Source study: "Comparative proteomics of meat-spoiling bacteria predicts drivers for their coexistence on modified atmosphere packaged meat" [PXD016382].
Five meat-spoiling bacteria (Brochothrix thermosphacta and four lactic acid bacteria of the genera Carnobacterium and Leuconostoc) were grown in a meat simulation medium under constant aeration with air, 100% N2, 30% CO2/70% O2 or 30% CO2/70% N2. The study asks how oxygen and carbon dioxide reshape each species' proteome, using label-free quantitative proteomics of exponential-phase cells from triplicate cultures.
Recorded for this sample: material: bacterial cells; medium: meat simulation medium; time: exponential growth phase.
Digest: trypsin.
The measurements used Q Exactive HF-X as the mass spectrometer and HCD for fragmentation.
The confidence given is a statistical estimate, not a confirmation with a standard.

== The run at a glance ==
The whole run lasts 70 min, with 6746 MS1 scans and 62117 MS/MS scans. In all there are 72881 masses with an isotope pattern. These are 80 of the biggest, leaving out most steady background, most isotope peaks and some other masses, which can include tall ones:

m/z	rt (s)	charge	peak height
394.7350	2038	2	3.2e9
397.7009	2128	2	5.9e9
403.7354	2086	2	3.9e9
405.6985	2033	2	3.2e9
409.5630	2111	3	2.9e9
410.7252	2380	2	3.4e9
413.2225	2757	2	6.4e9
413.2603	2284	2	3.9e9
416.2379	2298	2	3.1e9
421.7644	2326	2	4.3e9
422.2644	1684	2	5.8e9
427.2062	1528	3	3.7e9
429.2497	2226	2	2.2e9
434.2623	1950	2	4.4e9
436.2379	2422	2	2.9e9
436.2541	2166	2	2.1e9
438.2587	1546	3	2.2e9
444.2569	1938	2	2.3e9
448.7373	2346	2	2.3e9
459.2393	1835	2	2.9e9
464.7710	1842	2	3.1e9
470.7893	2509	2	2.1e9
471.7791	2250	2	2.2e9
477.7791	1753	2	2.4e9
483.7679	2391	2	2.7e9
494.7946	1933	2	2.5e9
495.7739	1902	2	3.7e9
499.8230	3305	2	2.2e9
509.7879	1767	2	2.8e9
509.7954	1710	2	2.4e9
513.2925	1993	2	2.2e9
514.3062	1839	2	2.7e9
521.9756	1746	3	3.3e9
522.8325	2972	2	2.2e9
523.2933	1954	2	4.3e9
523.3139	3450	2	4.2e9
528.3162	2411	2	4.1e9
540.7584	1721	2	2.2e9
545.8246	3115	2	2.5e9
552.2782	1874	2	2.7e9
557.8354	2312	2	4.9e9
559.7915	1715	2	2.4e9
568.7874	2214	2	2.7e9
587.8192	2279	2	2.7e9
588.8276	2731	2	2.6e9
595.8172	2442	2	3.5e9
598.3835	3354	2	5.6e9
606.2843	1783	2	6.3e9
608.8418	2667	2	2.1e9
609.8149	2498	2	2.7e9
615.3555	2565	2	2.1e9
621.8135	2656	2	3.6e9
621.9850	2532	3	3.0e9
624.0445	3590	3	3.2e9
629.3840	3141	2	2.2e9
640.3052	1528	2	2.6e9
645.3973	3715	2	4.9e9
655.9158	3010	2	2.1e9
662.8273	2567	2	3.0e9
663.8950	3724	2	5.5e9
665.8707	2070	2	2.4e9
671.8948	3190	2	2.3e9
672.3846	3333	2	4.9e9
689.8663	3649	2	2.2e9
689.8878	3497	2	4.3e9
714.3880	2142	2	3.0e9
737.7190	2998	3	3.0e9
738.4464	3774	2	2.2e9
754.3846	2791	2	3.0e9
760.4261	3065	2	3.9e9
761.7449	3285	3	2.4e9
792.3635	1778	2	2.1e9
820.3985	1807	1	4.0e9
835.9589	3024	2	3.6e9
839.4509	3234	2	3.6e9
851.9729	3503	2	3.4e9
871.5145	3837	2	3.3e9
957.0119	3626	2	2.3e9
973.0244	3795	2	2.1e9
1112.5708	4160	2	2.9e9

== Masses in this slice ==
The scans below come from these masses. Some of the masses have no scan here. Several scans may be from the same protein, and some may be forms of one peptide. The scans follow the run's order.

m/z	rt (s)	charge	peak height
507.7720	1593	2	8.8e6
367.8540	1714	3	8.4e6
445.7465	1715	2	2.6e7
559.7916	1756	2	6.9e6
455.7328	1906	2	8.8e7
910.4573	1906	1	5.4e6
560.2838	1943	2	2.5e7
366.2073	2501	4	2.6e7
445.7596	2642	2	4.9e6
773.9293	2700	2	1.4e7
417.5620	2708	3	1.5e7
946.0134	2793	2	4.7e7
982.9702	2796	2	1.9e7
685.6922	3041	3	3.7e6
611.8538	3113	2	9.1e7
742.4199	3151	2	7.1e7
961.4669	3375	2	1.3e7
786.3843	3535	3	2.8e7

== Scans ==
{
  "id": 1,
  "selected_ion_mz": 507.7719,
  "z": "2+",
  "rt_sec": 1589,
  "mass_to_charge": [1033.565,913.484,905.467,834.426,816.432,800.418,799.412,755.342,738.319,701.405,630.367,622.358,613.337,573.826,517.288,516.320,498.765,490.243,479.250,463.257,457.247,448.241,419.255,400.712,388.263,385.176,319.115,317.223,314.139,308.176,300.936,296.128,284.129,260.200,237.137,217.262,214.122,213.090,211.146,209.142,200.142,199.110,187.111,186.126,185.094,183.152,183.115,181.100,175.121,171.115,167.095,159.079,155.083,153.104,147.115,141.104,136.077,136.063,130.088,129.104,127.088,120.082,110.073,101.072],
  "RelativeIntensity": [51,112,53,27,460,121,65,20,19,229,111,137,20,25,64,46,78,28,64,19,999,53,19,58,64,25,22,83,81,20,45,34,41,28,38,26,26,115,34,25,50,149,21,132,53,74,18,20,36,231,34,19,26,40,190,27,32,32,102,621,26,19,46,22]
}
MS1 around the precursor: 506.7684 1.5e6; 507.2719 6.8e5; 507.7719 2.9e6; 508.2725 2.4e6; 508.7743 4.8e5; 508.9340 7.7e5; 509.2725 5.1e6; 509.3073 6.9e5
Sequence: TPDANQAGLK, 0.99
From: Manganese import system permease protein ScaB (MX635_06670, A0AAW8R8R5)
Ions assigned: 101.072 -> imm Q; 129.104 -> y1-H2O; 130.088 -> y1-NH3; 147.115 -> y1; 171.115 -> a2; 181.100 -> b2-H2O; 185.094 -> internal-PD-CO; 199.110 -> b2; 213.090 -> internal-PD; 260.200 -> y2; 284.129 -> internal-PDA; 296.128 -> b3-H2O; 314.139 -> b3; 317.223 -> y3; 385.176 -> b4; 388.263 -> y4; 448.241 -> y9-H2O++; 457.247 -> y9++; 498.765 -> prec-H2O++; 516.320 -> y5; 613.337 -> y6-NH3; 630.367 -> y6; 701.405 -> y7; 738.319 -> b8-NH3; 755.342 -> b8; 799.412 -> y8-NH3; 816.432 -> y8; 913.484 -> y9

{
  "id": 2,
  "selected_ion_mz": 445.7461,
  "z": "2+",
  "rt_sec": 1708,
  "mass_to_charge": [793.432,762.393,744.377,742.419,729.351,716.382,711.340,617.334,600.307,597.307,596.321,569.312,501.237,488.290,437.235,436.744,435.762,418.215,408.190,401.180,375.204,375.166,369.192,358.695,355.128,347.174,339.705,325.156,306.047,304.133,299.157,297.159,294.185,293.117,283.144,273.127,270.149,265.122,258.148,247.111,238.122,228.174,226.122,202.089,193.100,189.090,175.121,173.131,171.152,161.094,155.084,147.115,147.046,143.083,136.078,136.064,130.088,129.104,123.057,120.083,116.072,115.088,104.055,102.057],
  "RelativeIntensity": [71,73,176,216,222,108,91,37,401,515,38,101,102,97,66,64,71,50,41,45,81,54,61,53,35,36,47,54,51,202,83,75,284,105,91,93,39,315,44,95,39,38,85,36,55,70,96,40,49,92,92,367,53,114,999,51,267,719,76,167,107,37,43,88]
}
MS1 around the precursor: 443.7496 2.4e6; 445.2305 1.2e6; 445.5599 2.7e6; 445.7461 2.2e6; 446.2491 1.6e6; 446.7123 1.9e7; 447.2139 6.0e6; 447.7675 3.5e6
Sequence: PDRVEFK, 0.95
From: Large ribosomal subunit protein bL33 (rpmG, A0A4R9CG44)
Ions assigned: 102.057 -> imm E; 120.083 -> imm F; 129.104 -> y1-H2O; 130.088 -> y1-NH3; 147.115 -> y1; 226.122 -> b4-NH3++; 294.185 -> y2; 299.157 -> b5++; 339.705 -> y5++; 369.192 -> b3; 436.744 -> prec-H2O++; 437.235 -> prec-NH3++; 569.312 -> a5; 597.307 -> b5; 716.382 -> a6; 744.377 -> b6; 793.432 -> y6

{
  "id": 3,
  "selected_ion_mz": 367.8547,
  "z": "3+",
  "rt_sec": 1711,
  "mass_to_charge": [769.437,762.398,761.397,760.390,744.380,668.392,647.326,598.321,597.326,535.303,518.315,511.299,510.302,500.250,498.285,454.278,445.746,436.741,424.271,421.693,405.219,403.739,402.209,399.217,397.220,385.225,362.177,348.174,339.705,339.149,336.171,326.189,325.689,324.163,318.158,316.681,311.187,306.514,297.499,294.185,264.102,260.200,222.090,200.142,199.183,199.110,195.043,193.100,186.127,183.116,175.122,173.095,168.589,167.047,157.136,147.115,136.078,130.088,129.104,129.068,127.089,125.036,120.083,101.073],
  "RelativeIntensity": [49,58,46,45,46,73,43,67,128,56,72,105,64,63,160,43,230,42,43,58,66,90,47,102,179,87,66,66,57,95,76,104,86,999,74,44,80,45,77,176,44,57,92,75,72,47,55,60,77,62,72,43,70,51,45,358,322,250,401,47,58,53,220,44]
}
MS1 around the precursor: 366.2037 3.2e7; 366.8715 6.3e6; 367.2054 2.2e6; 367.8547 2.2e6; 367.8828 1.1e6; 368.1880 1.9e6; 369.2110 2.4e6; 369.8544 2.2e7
Sequence: NN(-17.03)PDRVEFK, 0.35; or N(-17.03)NPDRVEFK, 0.35
The peaks do not settle the modification site.
From: Large ribosomal subunit protein bL33 (rpmG, A0A4R9CG44), if the peptide is right
Ions assigned, assuming the first: 120.083 -> imm F; 129.104 -> y1-H2O; 130.088 -> y1-NH3; 147.115 -> y1; 195.043 -> b2-NH3; 294.185 -> y2; 297.499 -> y7+++; 339.705 -> y5++; 362.177 -> prec-NH3+++; 385.225 -> internal-RVE; 397.220 -> y6++; 405.219 -> y3-H2O; 436.741 -> y7-H2O++; 445.746 -> y7++; 500.250 -> internal-DRVE; 744.380 -> internal-PDRVEF

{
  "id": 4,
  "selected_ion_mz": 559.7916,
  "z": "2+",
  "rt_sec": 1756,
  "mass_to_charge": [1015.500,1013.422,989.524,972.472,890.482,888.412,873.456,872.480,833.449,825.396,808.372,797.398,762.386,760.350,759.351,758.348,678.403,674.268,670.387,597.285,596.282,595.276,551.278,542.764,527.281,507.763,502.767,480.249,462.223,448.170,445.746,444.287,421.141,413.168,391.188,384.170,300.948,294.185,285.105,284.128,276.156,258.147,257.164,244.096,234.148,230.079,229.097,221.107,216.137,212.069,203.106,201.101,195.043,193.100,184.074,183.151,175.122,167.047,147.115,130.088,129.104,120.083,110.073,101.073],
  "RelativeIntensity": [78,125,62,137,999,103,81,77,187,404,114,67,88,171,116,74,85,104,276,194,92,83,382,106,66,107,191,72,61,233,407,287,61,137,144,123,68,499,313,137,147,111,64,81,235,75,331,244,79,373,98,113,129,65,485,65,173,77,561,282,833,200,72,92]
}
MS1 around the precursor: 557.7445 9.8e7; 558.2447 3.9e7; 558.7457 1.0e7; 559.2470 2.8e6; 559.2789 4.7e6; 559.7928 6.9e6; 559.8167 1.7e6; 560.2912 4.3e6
Relative to scan 2, the neutral mass is about 228.09 Da heavier. Recurring here: scan 2's y1 and y2. Shifted by that mass: scan 2's b3 to 597.285 (b5 here), b5 to 825.396 (b7 here), b6 to 972.472 (b8 here).
Sequence: NNPDRVEFK, 0.99
From: Large ribosomal subunit protein bL33 (rpmG, A0A4R9CG44)
Ions assigned: 120.083 -> imm F; 129.104 -> y1-H2O; 130.088 -> y1-NH3; 147.115 -> y1; 201.101 -> a2; 212.069 -> b2-NH3; 229.097 -> b2; 294.185 -> y2; 445.746 -> y7++; 502.767 -> y8++; 551.278 -> prec-NH3++; 597.285 -> b5; 678.403 -> y5; 797.398 -> a7; 808.372 -> b7-NH3; 825.396 -> b7; 872.480 -> y7-H2O; 873.456 -> y7-NH3; 890.482 -> y7; 972.472 -> b8

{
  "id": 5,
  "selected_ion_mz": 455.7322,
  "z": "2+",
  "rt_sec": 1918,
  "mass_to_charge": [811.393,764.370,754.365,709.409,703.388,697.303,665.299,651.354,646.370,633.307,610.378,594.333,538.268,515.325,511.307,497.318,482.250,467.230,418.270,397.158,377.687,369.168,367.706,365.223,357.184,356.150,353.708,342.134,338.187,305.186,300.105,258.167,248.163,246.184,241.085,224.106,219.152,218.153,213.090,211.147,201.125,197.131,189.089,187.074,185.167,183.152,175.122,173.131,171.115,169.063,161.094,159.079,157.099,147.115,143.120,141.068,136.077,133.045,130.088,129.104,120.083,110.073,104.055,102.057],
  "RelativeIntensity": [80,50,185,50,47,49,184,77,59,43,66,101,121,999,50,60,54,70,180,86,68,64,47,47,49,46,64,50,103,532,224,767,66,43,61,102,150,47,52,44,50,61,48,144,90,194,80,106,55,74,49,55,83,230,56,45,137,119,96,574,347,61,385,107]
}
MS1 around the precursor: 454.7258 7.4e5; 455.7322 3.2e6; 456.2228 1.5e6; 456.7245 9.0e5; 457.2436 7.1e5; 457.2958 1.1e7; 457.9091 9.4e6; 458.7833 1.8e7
Sequence: GVC(+57.02)GTAFAK, 0.99
From: Histidine kinase (CKN69_11935, A0A2R8A186)
Ions assigned: 120.083 -> imm F; 129.104 -> a2; 130.088 -> y1-NH3; 133.045 -> imm C(cam); 147.115 -> y1; 157.099 -> b2; 201.125 -> y2-NH3; 218.153 -> y2; 365.223 -> y3; 377.687 -> y7++; 594.333 -> y6; 754.365 -> y7

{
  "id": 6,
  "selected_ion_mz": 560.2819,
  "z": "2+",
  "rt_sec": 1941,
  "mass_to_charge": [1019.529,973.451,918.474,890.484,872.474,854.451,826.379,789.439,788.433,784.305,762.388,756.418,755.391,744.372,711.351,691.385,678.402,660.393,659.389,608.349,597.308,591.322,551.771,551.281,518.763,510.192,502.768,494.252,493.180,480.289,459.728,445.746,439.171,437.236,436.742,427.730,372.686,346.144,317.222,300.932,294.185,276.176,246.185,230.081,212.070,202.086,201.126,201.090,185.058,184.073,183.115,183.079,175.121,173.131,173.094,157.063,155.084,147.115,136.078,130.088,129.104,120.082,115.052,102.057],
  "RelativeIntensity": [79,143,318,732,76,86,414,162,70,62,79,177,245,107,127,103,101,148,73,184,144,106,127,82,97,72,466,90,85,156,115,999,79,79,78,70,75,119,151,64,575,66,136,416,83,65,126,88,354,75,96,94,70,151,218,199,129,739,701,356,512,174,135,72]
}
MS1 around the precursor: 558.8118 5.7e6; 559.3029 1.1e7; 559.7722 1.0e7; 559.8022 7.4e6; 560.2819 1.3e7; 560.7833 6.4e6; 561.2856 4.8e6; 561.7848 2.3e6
Compared with scan 4, this peptide measures about 0.98 Da heavier. The peaks in common include scan 4's y1, y2, y5, y7, y7++ and y8++. Shifted by that mass: scan 4's b2 to 230.081, b7 to 826.379, b8 to 973.451.
Sequence: N(+0.98)NPDRVEFK, 0.90; or NN(+0.98)PDRVEFK, 0.05
The peaks do not settle the modification site.
From: Large ribosomal subunit protein bL33 (rpmG, A0A4R9CG44)
Ions assigned, assuming the first: 102.057 -> imm E; 120.082 -> imm F; 129.104 -> y1-H2O; 130.088 -> y1-NH3; 147.115 -> y1; 202.086 -> a2; 212.070 -> b2-H2O; 230.081 -> b2; 276.176 -> y2-H2O; 294.185 -> y2; 436.742 -> y7-H2O++; 437.236 -> y7-NH3++; 445.746 -> y7++; 494.252 -> y8-NH3++; 502.768 -> y8++; 551.281 -> prec-H2O++; 551.771 -> prec-NH3++; 597.308 -> internal-PDRVE; 660.393 -> y5-H2O; 678.402 -> y5; 744.372 -> internal-PDRVEF; 826.379 -> b7; 872.474 -> y7-H2O; 890.484 -> y7; 973.451 -> b8

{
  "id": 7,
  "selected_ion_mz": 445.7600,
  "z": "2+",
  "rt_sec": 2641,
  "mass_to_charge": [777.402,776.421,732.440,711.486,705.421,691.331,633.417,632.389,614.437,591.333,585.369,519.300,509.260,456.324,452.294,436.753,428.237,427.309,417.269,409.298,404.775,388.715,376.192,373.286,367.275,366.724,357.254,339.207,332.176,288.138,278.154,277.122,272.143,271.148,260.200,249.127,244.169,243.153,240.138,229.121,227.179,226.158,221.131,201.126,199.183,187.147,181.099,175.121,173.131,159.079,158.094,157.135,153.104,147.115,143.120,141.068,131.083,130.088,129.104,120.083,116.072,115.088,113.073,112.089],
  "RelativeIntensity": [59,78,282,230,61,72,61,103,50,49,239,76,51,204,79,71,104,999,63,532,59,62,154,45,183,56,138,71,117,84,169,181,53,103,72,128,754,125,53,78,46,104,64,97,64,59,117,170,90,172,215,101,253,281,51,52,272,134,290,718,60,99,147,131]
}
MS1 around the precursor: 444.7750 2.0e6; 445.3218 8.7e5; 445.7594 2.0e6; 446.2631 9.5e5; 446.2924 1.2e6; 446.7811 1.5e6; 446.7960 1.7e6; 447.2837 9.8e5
Sequence: no confident match

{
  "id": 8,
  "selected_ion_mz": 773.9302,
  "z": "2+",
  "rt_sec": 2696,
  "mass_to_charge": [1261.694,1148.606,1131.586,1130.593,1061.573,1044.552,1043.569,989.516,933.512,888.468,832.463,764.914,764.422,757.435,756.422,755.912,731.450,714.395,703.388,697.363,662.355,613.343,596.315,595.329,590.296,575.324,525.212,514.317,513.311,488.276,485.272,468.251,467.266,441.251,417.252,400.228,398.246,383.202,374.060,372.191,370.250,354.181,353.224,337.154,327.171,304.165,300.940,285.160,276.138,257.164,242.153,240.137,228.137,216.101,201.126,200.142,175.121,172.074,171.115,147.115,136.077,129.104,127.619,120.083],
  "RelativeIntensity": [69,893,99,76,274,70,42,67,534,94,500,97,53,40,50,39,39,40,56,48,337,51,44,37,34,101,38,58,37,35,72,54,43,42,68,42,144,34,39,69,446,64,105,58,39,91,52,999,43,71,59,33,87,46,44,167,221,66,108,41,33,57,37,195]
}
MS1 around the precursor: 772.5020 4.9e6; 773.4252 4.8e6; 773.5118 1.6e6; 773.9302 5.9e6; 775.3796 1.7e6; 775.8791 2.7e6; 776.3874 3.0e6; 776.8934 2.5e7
Sequence: not identified

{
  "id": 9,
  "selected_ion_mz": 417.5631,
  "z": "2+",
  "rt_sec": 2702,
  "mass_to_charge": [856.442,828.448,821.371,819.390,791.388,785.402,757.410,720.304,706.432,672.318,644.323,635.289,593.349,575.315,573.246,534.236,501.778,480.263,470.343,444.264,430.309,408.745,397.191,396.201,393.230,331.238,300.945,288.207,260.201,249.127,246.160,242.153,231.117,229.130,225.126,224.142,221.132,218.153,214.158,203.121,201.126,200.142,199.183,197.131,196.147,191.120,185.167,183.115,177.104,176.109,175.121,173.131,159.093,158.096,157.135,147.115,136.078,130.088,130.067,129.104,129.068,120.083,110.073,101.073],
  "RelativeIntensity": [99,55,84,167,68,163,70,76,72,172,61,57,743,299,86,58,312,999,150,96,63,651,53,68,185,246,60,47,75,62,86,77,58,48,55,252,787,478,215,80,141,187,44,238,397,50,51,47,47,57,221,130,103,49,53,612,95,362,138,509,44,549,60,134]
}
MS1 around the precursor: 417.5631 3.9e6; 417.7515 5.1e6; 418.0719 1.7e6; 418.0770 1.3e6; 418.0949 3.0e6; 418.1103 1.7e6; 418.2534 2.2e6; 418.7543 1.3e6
Sequence: unknown

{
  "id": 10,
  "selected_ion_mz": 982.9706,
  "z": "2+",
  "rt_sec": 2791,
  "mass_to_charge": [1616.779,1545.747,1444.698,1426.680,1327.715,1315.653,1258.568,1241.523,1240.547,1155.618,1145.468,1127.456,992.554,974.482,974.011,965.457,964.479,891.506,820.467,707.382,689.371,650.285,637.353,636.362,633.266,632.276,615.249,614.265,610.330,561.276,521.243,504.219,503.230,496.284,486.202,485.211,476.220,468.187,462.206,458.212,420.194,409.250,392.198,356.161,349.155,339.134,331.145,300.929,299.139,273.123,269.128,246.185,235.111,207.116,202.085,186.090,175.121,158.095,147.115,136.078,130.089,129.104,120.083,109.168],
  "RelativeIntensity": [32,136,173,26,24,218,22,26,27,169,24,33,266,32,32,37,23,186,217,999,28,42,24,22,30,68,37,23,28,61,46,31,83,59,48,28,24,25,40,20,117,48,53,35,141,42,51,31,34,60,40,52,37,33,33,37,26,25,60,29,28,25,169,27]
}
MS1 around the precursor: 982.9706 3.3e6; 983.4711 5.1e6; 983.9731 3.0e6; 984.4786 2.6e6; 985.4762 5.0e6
Sequence: FSNATEC(+57.02)YTALPNSYVK, 0.99
From: LysR family transcriptional regulator (CKN69_10165, A0A2R8A095)
Ions assigned: 120.083 -> imm F; 129.104 -> y1-H2O; 130.089 -> y1-NH3; 136.078 -> imm Y; 147.115 -> y1; 158.095 -> internal-NA-CO; 186.090 -> internal-NA; 202.085 -> internal-SN; 207.116 -> a2; 235.111 -> b2; 246.185 -> y2; 273.123 -> internal-SNA; 299.139 -> internal-PNS; 331.145 -> b3-H2O; 349.155 -> b3; 392.198 -> a4; 409.250 -> y3; 420.194 -> b4; 462.206 -> internal-PNSY; 496.284 -> y4; 503.230 -> b5-H2O; 504.219 -> b5-NH3; 521.243 -> b5; 561.276 -> internal-PNSYV; 610.330 -> y5; 632.276 -> b6-H2O; 633.266 -> b6-NH3; 650.285 -> b6; 689.371 -> y6-H2O; 707.382 -> y6; 820.467 -> y7; 891.506 -> y8; 992.554 -> y9; 1127.456 -> b10-H2O; 1145.468 -> b10; 1155.618 -> y10; 1240.547 -> b11-H2O; 1241.523 -> b11-NH3; 1258.568 -> b11; 1315.653 -> y11; 1426.680 -> y12-H2O; 1444.698 -> y12; 1545.747 -> y13; 1616.779 -> y14

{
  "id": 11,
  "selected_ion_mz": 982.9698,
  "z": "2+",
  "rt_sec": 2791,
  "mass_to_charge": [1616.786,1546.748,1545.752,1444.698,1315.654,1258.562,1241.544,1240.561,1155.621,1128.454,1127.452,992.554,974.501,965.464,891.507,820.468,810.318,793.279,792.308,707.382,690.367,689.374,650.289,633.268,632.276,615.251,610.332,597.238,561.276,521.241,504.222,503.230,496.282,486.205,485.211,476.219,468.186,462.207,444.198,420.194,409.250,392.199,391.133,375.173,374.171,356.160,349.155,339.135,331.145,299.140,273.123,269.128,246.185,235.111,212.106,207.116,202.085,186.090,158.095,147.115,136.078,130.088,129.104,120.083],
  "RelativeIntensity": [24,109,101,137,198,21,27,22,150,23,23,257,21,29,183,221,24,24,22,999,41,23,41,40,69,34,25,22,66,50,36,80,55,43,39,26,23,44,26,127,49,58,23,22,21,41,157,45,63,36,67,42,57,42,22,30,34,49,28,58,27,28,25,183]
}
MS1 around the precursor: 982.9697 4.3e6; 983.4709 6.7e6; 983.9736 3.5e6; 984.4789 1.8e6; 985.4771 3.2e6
The same precursor as scan 10 and at about the same time. Recurring here: that scan's y7, y8, y9, y10, y11, y12, y13 and y14.
Sequence: FSNATEC(+57.02)YTALPNSYVK, 0.99
From: LysR family transcriptional regulator (CKN69_10165, A0A2R8A095)
Ions assigned: 120.083 -> imm F; 129.104 -> y1-H2O; 130.088 -> y1-NH3; 136.078 -> imm Y; 147.115 -> y1; 158.095 -> internal-NA-CO; 186.090 -> internal-NA; 202.085 -> internal-SN; 207.116 -> a2; 212.106 -> internal-PN; 235.111 -> b2; 246.185 -> y2; 273.123 -> internal-SNA; 299.140 -> internal-PNS; 331.145 -> b3-H2O; 349.155 -> b3; 374.171 -> internal-SNAT; 391.133 -> internal-TEC(+57.02); 392.199 -> a4; 409.250 -> y3; 420.194 -> b4; 462.207 -> internal-PNSY; 496.282 -> y4; 503.230 -> b5-H2O; 521.241 -> b5; 561.276 -> internal-PNSYV; 610.332 -> y5; 632.276 -> b6-H2O; 650.289 -> b6; 689.374 -> y6-H2O; 707.382 -> y6; 792.308 -> b7-H2O; 810.318 -> b7; 820.468 -> y7; 891.507 -> y8; 992.554 -> y9; 1128.454 -> b10-NH3; 1155.621 -> y10; 1258.562 -> b11; 1315.654 -> y11; 1444.698 -> y12; 1545.752 -> y13; 1546.748 -> y13 isotope; 1616.786 -> y14

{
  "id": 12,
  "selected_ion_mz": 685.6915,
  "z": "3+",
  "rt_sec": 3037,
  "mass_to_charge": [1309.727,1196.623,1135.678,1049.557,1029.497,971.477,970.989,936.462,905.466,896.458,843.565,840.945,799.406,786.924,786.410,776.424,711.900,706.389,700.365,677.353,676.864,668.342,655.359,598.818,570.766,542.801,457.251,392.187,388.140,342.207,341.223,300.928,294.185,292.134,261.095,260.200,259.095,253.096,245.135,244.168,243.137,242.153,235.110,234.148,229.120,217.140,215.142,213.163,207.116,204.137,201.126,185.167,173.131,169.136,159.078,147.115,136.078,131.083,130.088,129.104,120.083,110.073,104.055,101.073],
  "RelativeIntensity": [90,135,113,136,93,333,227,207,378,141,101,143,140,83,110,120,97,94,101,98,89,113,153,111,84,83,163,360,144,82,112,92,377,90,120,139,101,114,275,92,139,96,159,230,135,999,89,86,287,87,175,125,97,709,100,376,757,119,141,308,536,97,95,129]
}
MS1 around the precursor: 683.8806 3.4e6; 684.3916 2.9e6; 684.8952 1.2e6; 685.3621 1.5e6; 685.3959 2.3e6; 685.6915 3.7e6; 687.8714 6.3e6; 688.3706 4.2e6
Sequence: IMEEEILFLHHDEALSK isolated at M+1, 0.99
From: LysR family transcriptional regulator (CKN69_10165, A0A2R8A095)
Ions assigned: 104.055 -> imm M; 110.073 -> imm H; 120.083 -> imm F; 129.104 -> y1-H2O; 130.088 -> y1-NH3; 147.115 -> y1; 201.126 -> y4-NH3++; 215.142 -> internal-EI-CO; 217.140 -> a2; 234.148 -> y2; 243.137 -> internal-EI; 245.135 -> b2; 253.096 -> internal-HD; 259.095 -> internal-EE; 261.095 -> internal-ME; 388.140 -> internal-EEE; 598.818 -> y10++; 655.359 -> y11++; 711.900 -> y12++; 776.424 -> y13++; 799.406 -> y7; 840.945 -> y14++; 896.458 -> y15-H2O++; 905.466 -> y15++; 936.462 -> y8; 970.989 -> y16++; 1049.557 -> y9; 1196.623 -> y10

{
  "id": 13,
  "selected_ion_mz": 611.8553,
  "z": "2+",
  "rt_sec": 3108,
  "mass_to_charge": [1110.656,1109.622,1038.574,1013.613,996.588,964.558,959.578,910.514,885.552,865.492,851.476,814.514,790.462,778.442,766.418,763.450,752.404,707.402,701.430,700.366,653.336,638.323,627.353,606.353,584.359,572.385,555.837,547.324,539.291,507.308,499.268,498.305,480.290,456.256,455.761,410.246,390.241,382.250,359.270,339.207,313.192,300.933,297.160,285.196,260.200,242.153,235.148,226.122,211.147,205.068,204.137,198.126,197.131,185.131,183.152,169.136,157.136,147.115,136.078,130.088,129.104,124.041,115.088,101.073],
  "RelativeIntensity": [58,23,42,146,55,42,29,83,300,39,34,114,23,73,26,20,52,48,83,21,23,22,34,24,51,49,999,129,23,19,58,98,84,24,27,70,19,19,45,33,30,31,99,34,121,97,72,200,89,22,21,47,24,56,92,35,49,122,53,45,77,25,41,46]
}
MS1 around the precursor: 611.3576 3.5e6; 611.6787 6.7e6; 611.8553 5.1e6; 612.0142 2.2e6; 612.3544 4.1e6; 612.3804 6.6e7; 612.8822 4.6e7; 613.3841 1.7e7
Sequence: IAGAPLFYSVGK, 0.99
From: LysR family transcriptional regulator (CKN69_10165, A0A2R8A095)
Ions assigned: 129.104 -> y1-H2O; 130.088 -> y1-NH3; 136.078 -> imm Y; 147.115 -> y1; 157.136 -> a2; 185.131 -> b2; 204.137 -> y2; 242.153 -> b3; 285.196 -> y3-H2O; 313.192 -> b4; 382.250 -> a5; 390.241 -> y4; 410.246 -> b5; 455.761 -> y8++; 910.514 -> y8; 1038.574 -> y10; 1109.622 -> y11
Looks chimeric with: IPQALENVVLK, charge 2, m/z 612.38; its peaks: 211.147 -> b2; 260.200 -> y2; 339.207 -> b3; 359.270 -> y3; 572.385 -> y5; 701.430 -> y6; 766.418 -> b7; 814.514 -> y7; 865.492 -> b8; 885.552 -> y8; 964.558 -> b9; 1013.613 -> y9

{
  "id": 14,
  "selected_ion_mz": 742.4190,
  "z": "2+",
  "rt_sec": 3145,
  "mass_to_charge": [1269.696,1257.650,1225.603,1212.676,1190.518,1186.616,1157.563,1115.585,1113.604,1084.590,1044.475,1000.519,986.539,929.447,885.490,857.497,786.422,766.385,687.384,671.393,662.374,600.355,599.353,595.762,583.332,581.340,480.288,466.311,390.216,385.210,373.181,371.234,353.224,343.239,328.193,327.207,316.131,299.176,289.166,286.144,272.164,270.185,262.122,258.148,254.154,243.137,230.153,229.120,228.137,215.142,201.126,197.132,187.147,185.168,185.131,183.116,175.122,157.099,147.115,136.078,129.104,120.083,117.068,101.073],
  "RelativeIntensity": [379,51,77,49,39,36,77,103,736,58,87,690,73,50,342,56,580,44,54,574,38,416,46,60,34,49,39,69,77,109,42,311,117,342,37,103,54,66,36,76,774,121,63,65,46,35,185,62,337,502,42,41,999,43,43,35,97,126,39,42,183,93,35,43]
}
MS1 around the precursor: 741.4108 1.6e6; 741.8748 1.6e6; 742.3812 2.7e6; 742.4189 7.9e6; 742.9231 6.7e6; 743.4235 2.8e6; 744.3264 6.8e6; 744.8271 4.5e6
Sequence: TIGVLDVDAPITNR, 0.99
From: Histidine kinase (CKN69_11935, A0A2R8A186)
Ions assigned: 129.104 -> internal-GV-CO; 157.099 -> internal-GV; 175.122 -> y1; 187.147 -> a2; 197.132 -> b2-H2O; 201.126 -> internal-LD-CO; 215.142 -> b2; 229.120 -> internal-LD; 254.154 -> b3-H2O; 270.185 -> internal-IGV; 272.164 -> b3; 286.144 -> internal-VDA; 289.166 -> y2; 328.193 -> internal-VLD; 343.239 -> a4; 353.224 -> b4-H2O; 371.234 -> b4; 390.216 -> y3; 466.311 -> b5-H2O; 581.340 -> b6-H2O; 583.332 -> y5-NH3; 599.353 -> b6; 600.355 -> y5; 671.393 -> y6; 786.422 -> y7; 885.490 -> y8; 1000.519 -> y9; 1113.604 -> y10; 1212.676 -> y11; 1269.696 -> y12
Looks chimeric with: LNAAEEAVQEAAIR, charge 2, m/z 742.90; its peaks: 228.137 -> b2; 299.176 -> b3; 687.384 -> y6; 857.497 -> y8; 986.539 -> y9; 1115.585 -> y10; 1186.616 -> y11

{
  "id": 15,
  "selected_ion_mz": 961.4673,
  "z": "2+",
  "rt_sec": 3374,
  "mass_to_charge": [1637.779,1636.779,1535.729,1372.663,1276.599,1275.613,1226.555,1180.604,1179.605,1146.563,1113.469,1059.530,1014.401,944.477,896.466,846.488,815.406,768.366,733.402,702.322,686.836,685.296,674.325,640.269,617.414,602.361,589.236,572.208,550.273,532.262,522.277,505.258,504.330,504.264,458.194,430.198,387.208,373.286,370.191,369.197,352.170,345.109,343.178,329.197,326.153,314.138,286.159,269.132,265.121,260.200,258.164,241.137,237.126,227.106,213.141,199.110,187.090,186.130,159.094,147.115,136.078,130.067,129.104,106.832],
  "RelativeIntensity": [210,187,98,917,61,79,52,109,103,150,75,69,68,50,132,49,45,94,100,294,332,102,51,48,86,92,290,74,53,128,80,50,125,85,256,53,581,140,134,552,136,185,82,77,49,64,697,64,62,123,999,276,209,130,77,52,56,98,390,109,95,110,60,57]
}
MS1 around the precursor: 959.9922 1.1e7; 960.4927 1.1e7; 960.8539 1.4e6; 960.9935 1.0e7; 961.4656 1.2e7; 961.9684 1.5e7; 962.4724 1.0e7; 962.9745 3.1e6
Sequence: WVTYPESYYMNEVIK, 0.99
From: LysR family transcriptional regulator (CKN69_10165, A0A2R8A095)
Ions assigned: 129.104 -> y1-H2O; 136.078 -> imm Y; 147.115 -> y1; 159.094 -> imm W; 199.110 -> internal-PE-CO; 227.106 -> internal-PE; 237.126 -> internal-TY-CO; 258.164 -> a2; 260.200 -> y2; 265.121 -> internal-TY; 286.159 -> b2; 314.138 -> internal-PES; 369.197 -> b3-H2O; 387.208 -> b3; 522.277 -> a4; 532.262 -> b4-H2O; 550.273 -> b4; 602.361 -> y5; 640.269 -> internal-PESYY; 686.836 -> y11++; 733.402 -> y6; 768.366 -> y12++; 896.466 -> y7; 1059.530 -> y8; 1146.563 -> y9; 1275.613 -> y10; 1372.663 -> y11; 1535.729 -> y12; 1636.779 -> y13; 1637.779 -> y13 isotope

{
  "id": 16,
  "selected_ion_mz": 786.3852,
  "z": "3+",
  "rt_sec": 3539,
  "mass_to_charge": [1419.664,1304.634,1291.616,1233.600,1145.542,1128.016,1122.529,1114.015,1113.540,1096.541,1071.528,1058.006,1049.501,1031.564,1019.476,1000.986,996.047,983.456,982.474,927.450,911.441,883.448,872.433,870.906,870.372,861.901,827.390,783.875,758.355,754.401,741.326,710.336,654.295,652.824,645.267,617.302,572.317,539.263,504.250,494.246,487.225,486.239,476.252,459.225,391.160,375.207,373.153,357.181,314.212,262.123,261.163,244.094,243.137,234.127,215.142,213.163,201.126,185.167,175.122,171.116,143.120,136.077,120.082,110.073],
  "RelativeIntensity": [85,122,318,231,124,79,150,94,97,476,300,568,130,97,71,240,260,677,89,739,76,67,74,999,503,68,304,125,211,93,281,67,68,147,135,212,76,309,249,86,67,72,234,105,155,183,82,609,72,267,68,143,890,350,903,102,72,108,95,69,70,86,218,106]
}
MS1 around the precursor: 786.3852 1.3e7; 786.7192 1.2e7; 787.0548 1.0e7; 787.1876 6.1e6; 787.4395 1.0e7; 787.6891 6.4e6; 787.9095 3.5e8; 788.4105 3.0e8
Sequence: IENFLSSFDAHLIESDYNSR, 0.99
From: LysR family transcriptional regulator (CKN69_10165, A0A2R8A095)
Ions assigned: 110.073 -> imm H; 120.082 -> imm F; 136.077 -> imm Y; 175.122 -> y1; 201.126 -> internal-LS; 215.142 -> a2; 234.127 -> internal-NF-CO; 243.137 -> b2; 244.094 -> internal-EN; 261.163 -> internal-FL; 262.123 -> internal-NF; 357.181 -> b3; 375.207 -> internal-NFL; 486.239 -> b4-H2O; 487.225 -> b4-NH3; 504.250 -> b4; 539.263 -> y4; 617.302 -> y10++; 652.824 -> y11++; 654.295 -> y5; 710.336 -> y12++; 741.326 -> y6; 783.875 -> y13++; 827.390 -> y14++; 861.901 -> y15-H2O++; 870.372 -> y7; 870.906 -> y15++; 927.450 -> y16++; 982.474 -> b17-H2O++; 983.456 -> y8; 1000.986 -> y17++; 1049.501 -> y18-NH3++; 1058.006 -> y18++; 1096.541 -> y9; 1114.015 -> y19-NH3++; 1122.529 -> y19++; 1233.600 -> y10; 1304.634 -> y11; 1419.664 -> y12

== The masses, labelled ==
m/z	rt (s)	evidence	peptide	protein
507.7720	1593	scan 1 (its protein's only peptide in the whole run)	TPDANQAGLK	Manganese import system permease protein ScaB (A0AAW8R8R5) (rests on one peptide)
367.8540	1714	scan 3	NN(-17.03)PDRVEFK (only a guess)	rpmG, if the peptide is right
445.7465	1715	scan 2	PDRVEFK	rpmG
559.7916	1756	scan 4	NNPDRVEFK	rpmG
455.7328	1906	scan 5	GVC(+57.02)GTAFAK	Histidine kinase (A0A2R8A186)
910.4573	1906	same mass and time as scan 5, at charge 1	GVC(+57.02)GTAFAK	Histidine kinase (A0A2R8A186)
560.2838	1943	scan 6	N(+0.98)NPDRVEFK (site uncertain)	rpmG
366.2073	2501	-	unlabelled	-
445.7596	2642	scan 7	unlabelled	-
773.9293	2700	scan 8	unlabelled	-
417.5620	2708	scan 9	unlabelled	-
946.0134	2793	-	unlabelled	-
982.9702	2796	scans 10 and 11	FSNATEC(+57.02)YTALPNSYVK	LysR family transcriptional regulator (A0A2R8A095)
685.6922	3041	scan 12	IMEEEILFLHHDEALSK isolated at M+1	LysR family transcriptional regulator (A0A2R8A095)
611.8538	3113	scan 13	IAGAPLFYSVGK	LysR family transcriptional regulator (A0A2R8A095)
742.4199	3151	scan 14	TIGVLDVDAPITNR	Histidine kinase (A0A2R8A186)
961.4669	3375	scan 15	WVTYPESYYMNEVIK	LysR family transcriptional regulator (A0A2R8A095)
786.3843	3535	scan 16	IENFLSSFDAHLIESDYNSR	LysR family transcriptional regulator (A0A2R8A095)

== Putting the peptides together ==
- Scans 2, 4 and 6: 2 peptides of Large ribosomal subunit protein bL33 (rpmG, A0A4R9CG44). These scans cover residues 25-33 of its 49 residues. Scan 3 may belong here too.
- Scans 5 and 14: 2 peptides of Histidine kinase (CKN69_11935, A0A2R8A186). These scans cover residues 76-84 and 120-133 of its 155 residues.
- Scans 10, 11, 12, 13, 15 and 16: 5 peptides of LysR family transcriptional regulator (CKN69_10165, A0A2R8A095). These scans cover residues 50-61, 172-188, 202-216, 242-258 and 293-312 of its 317 residues.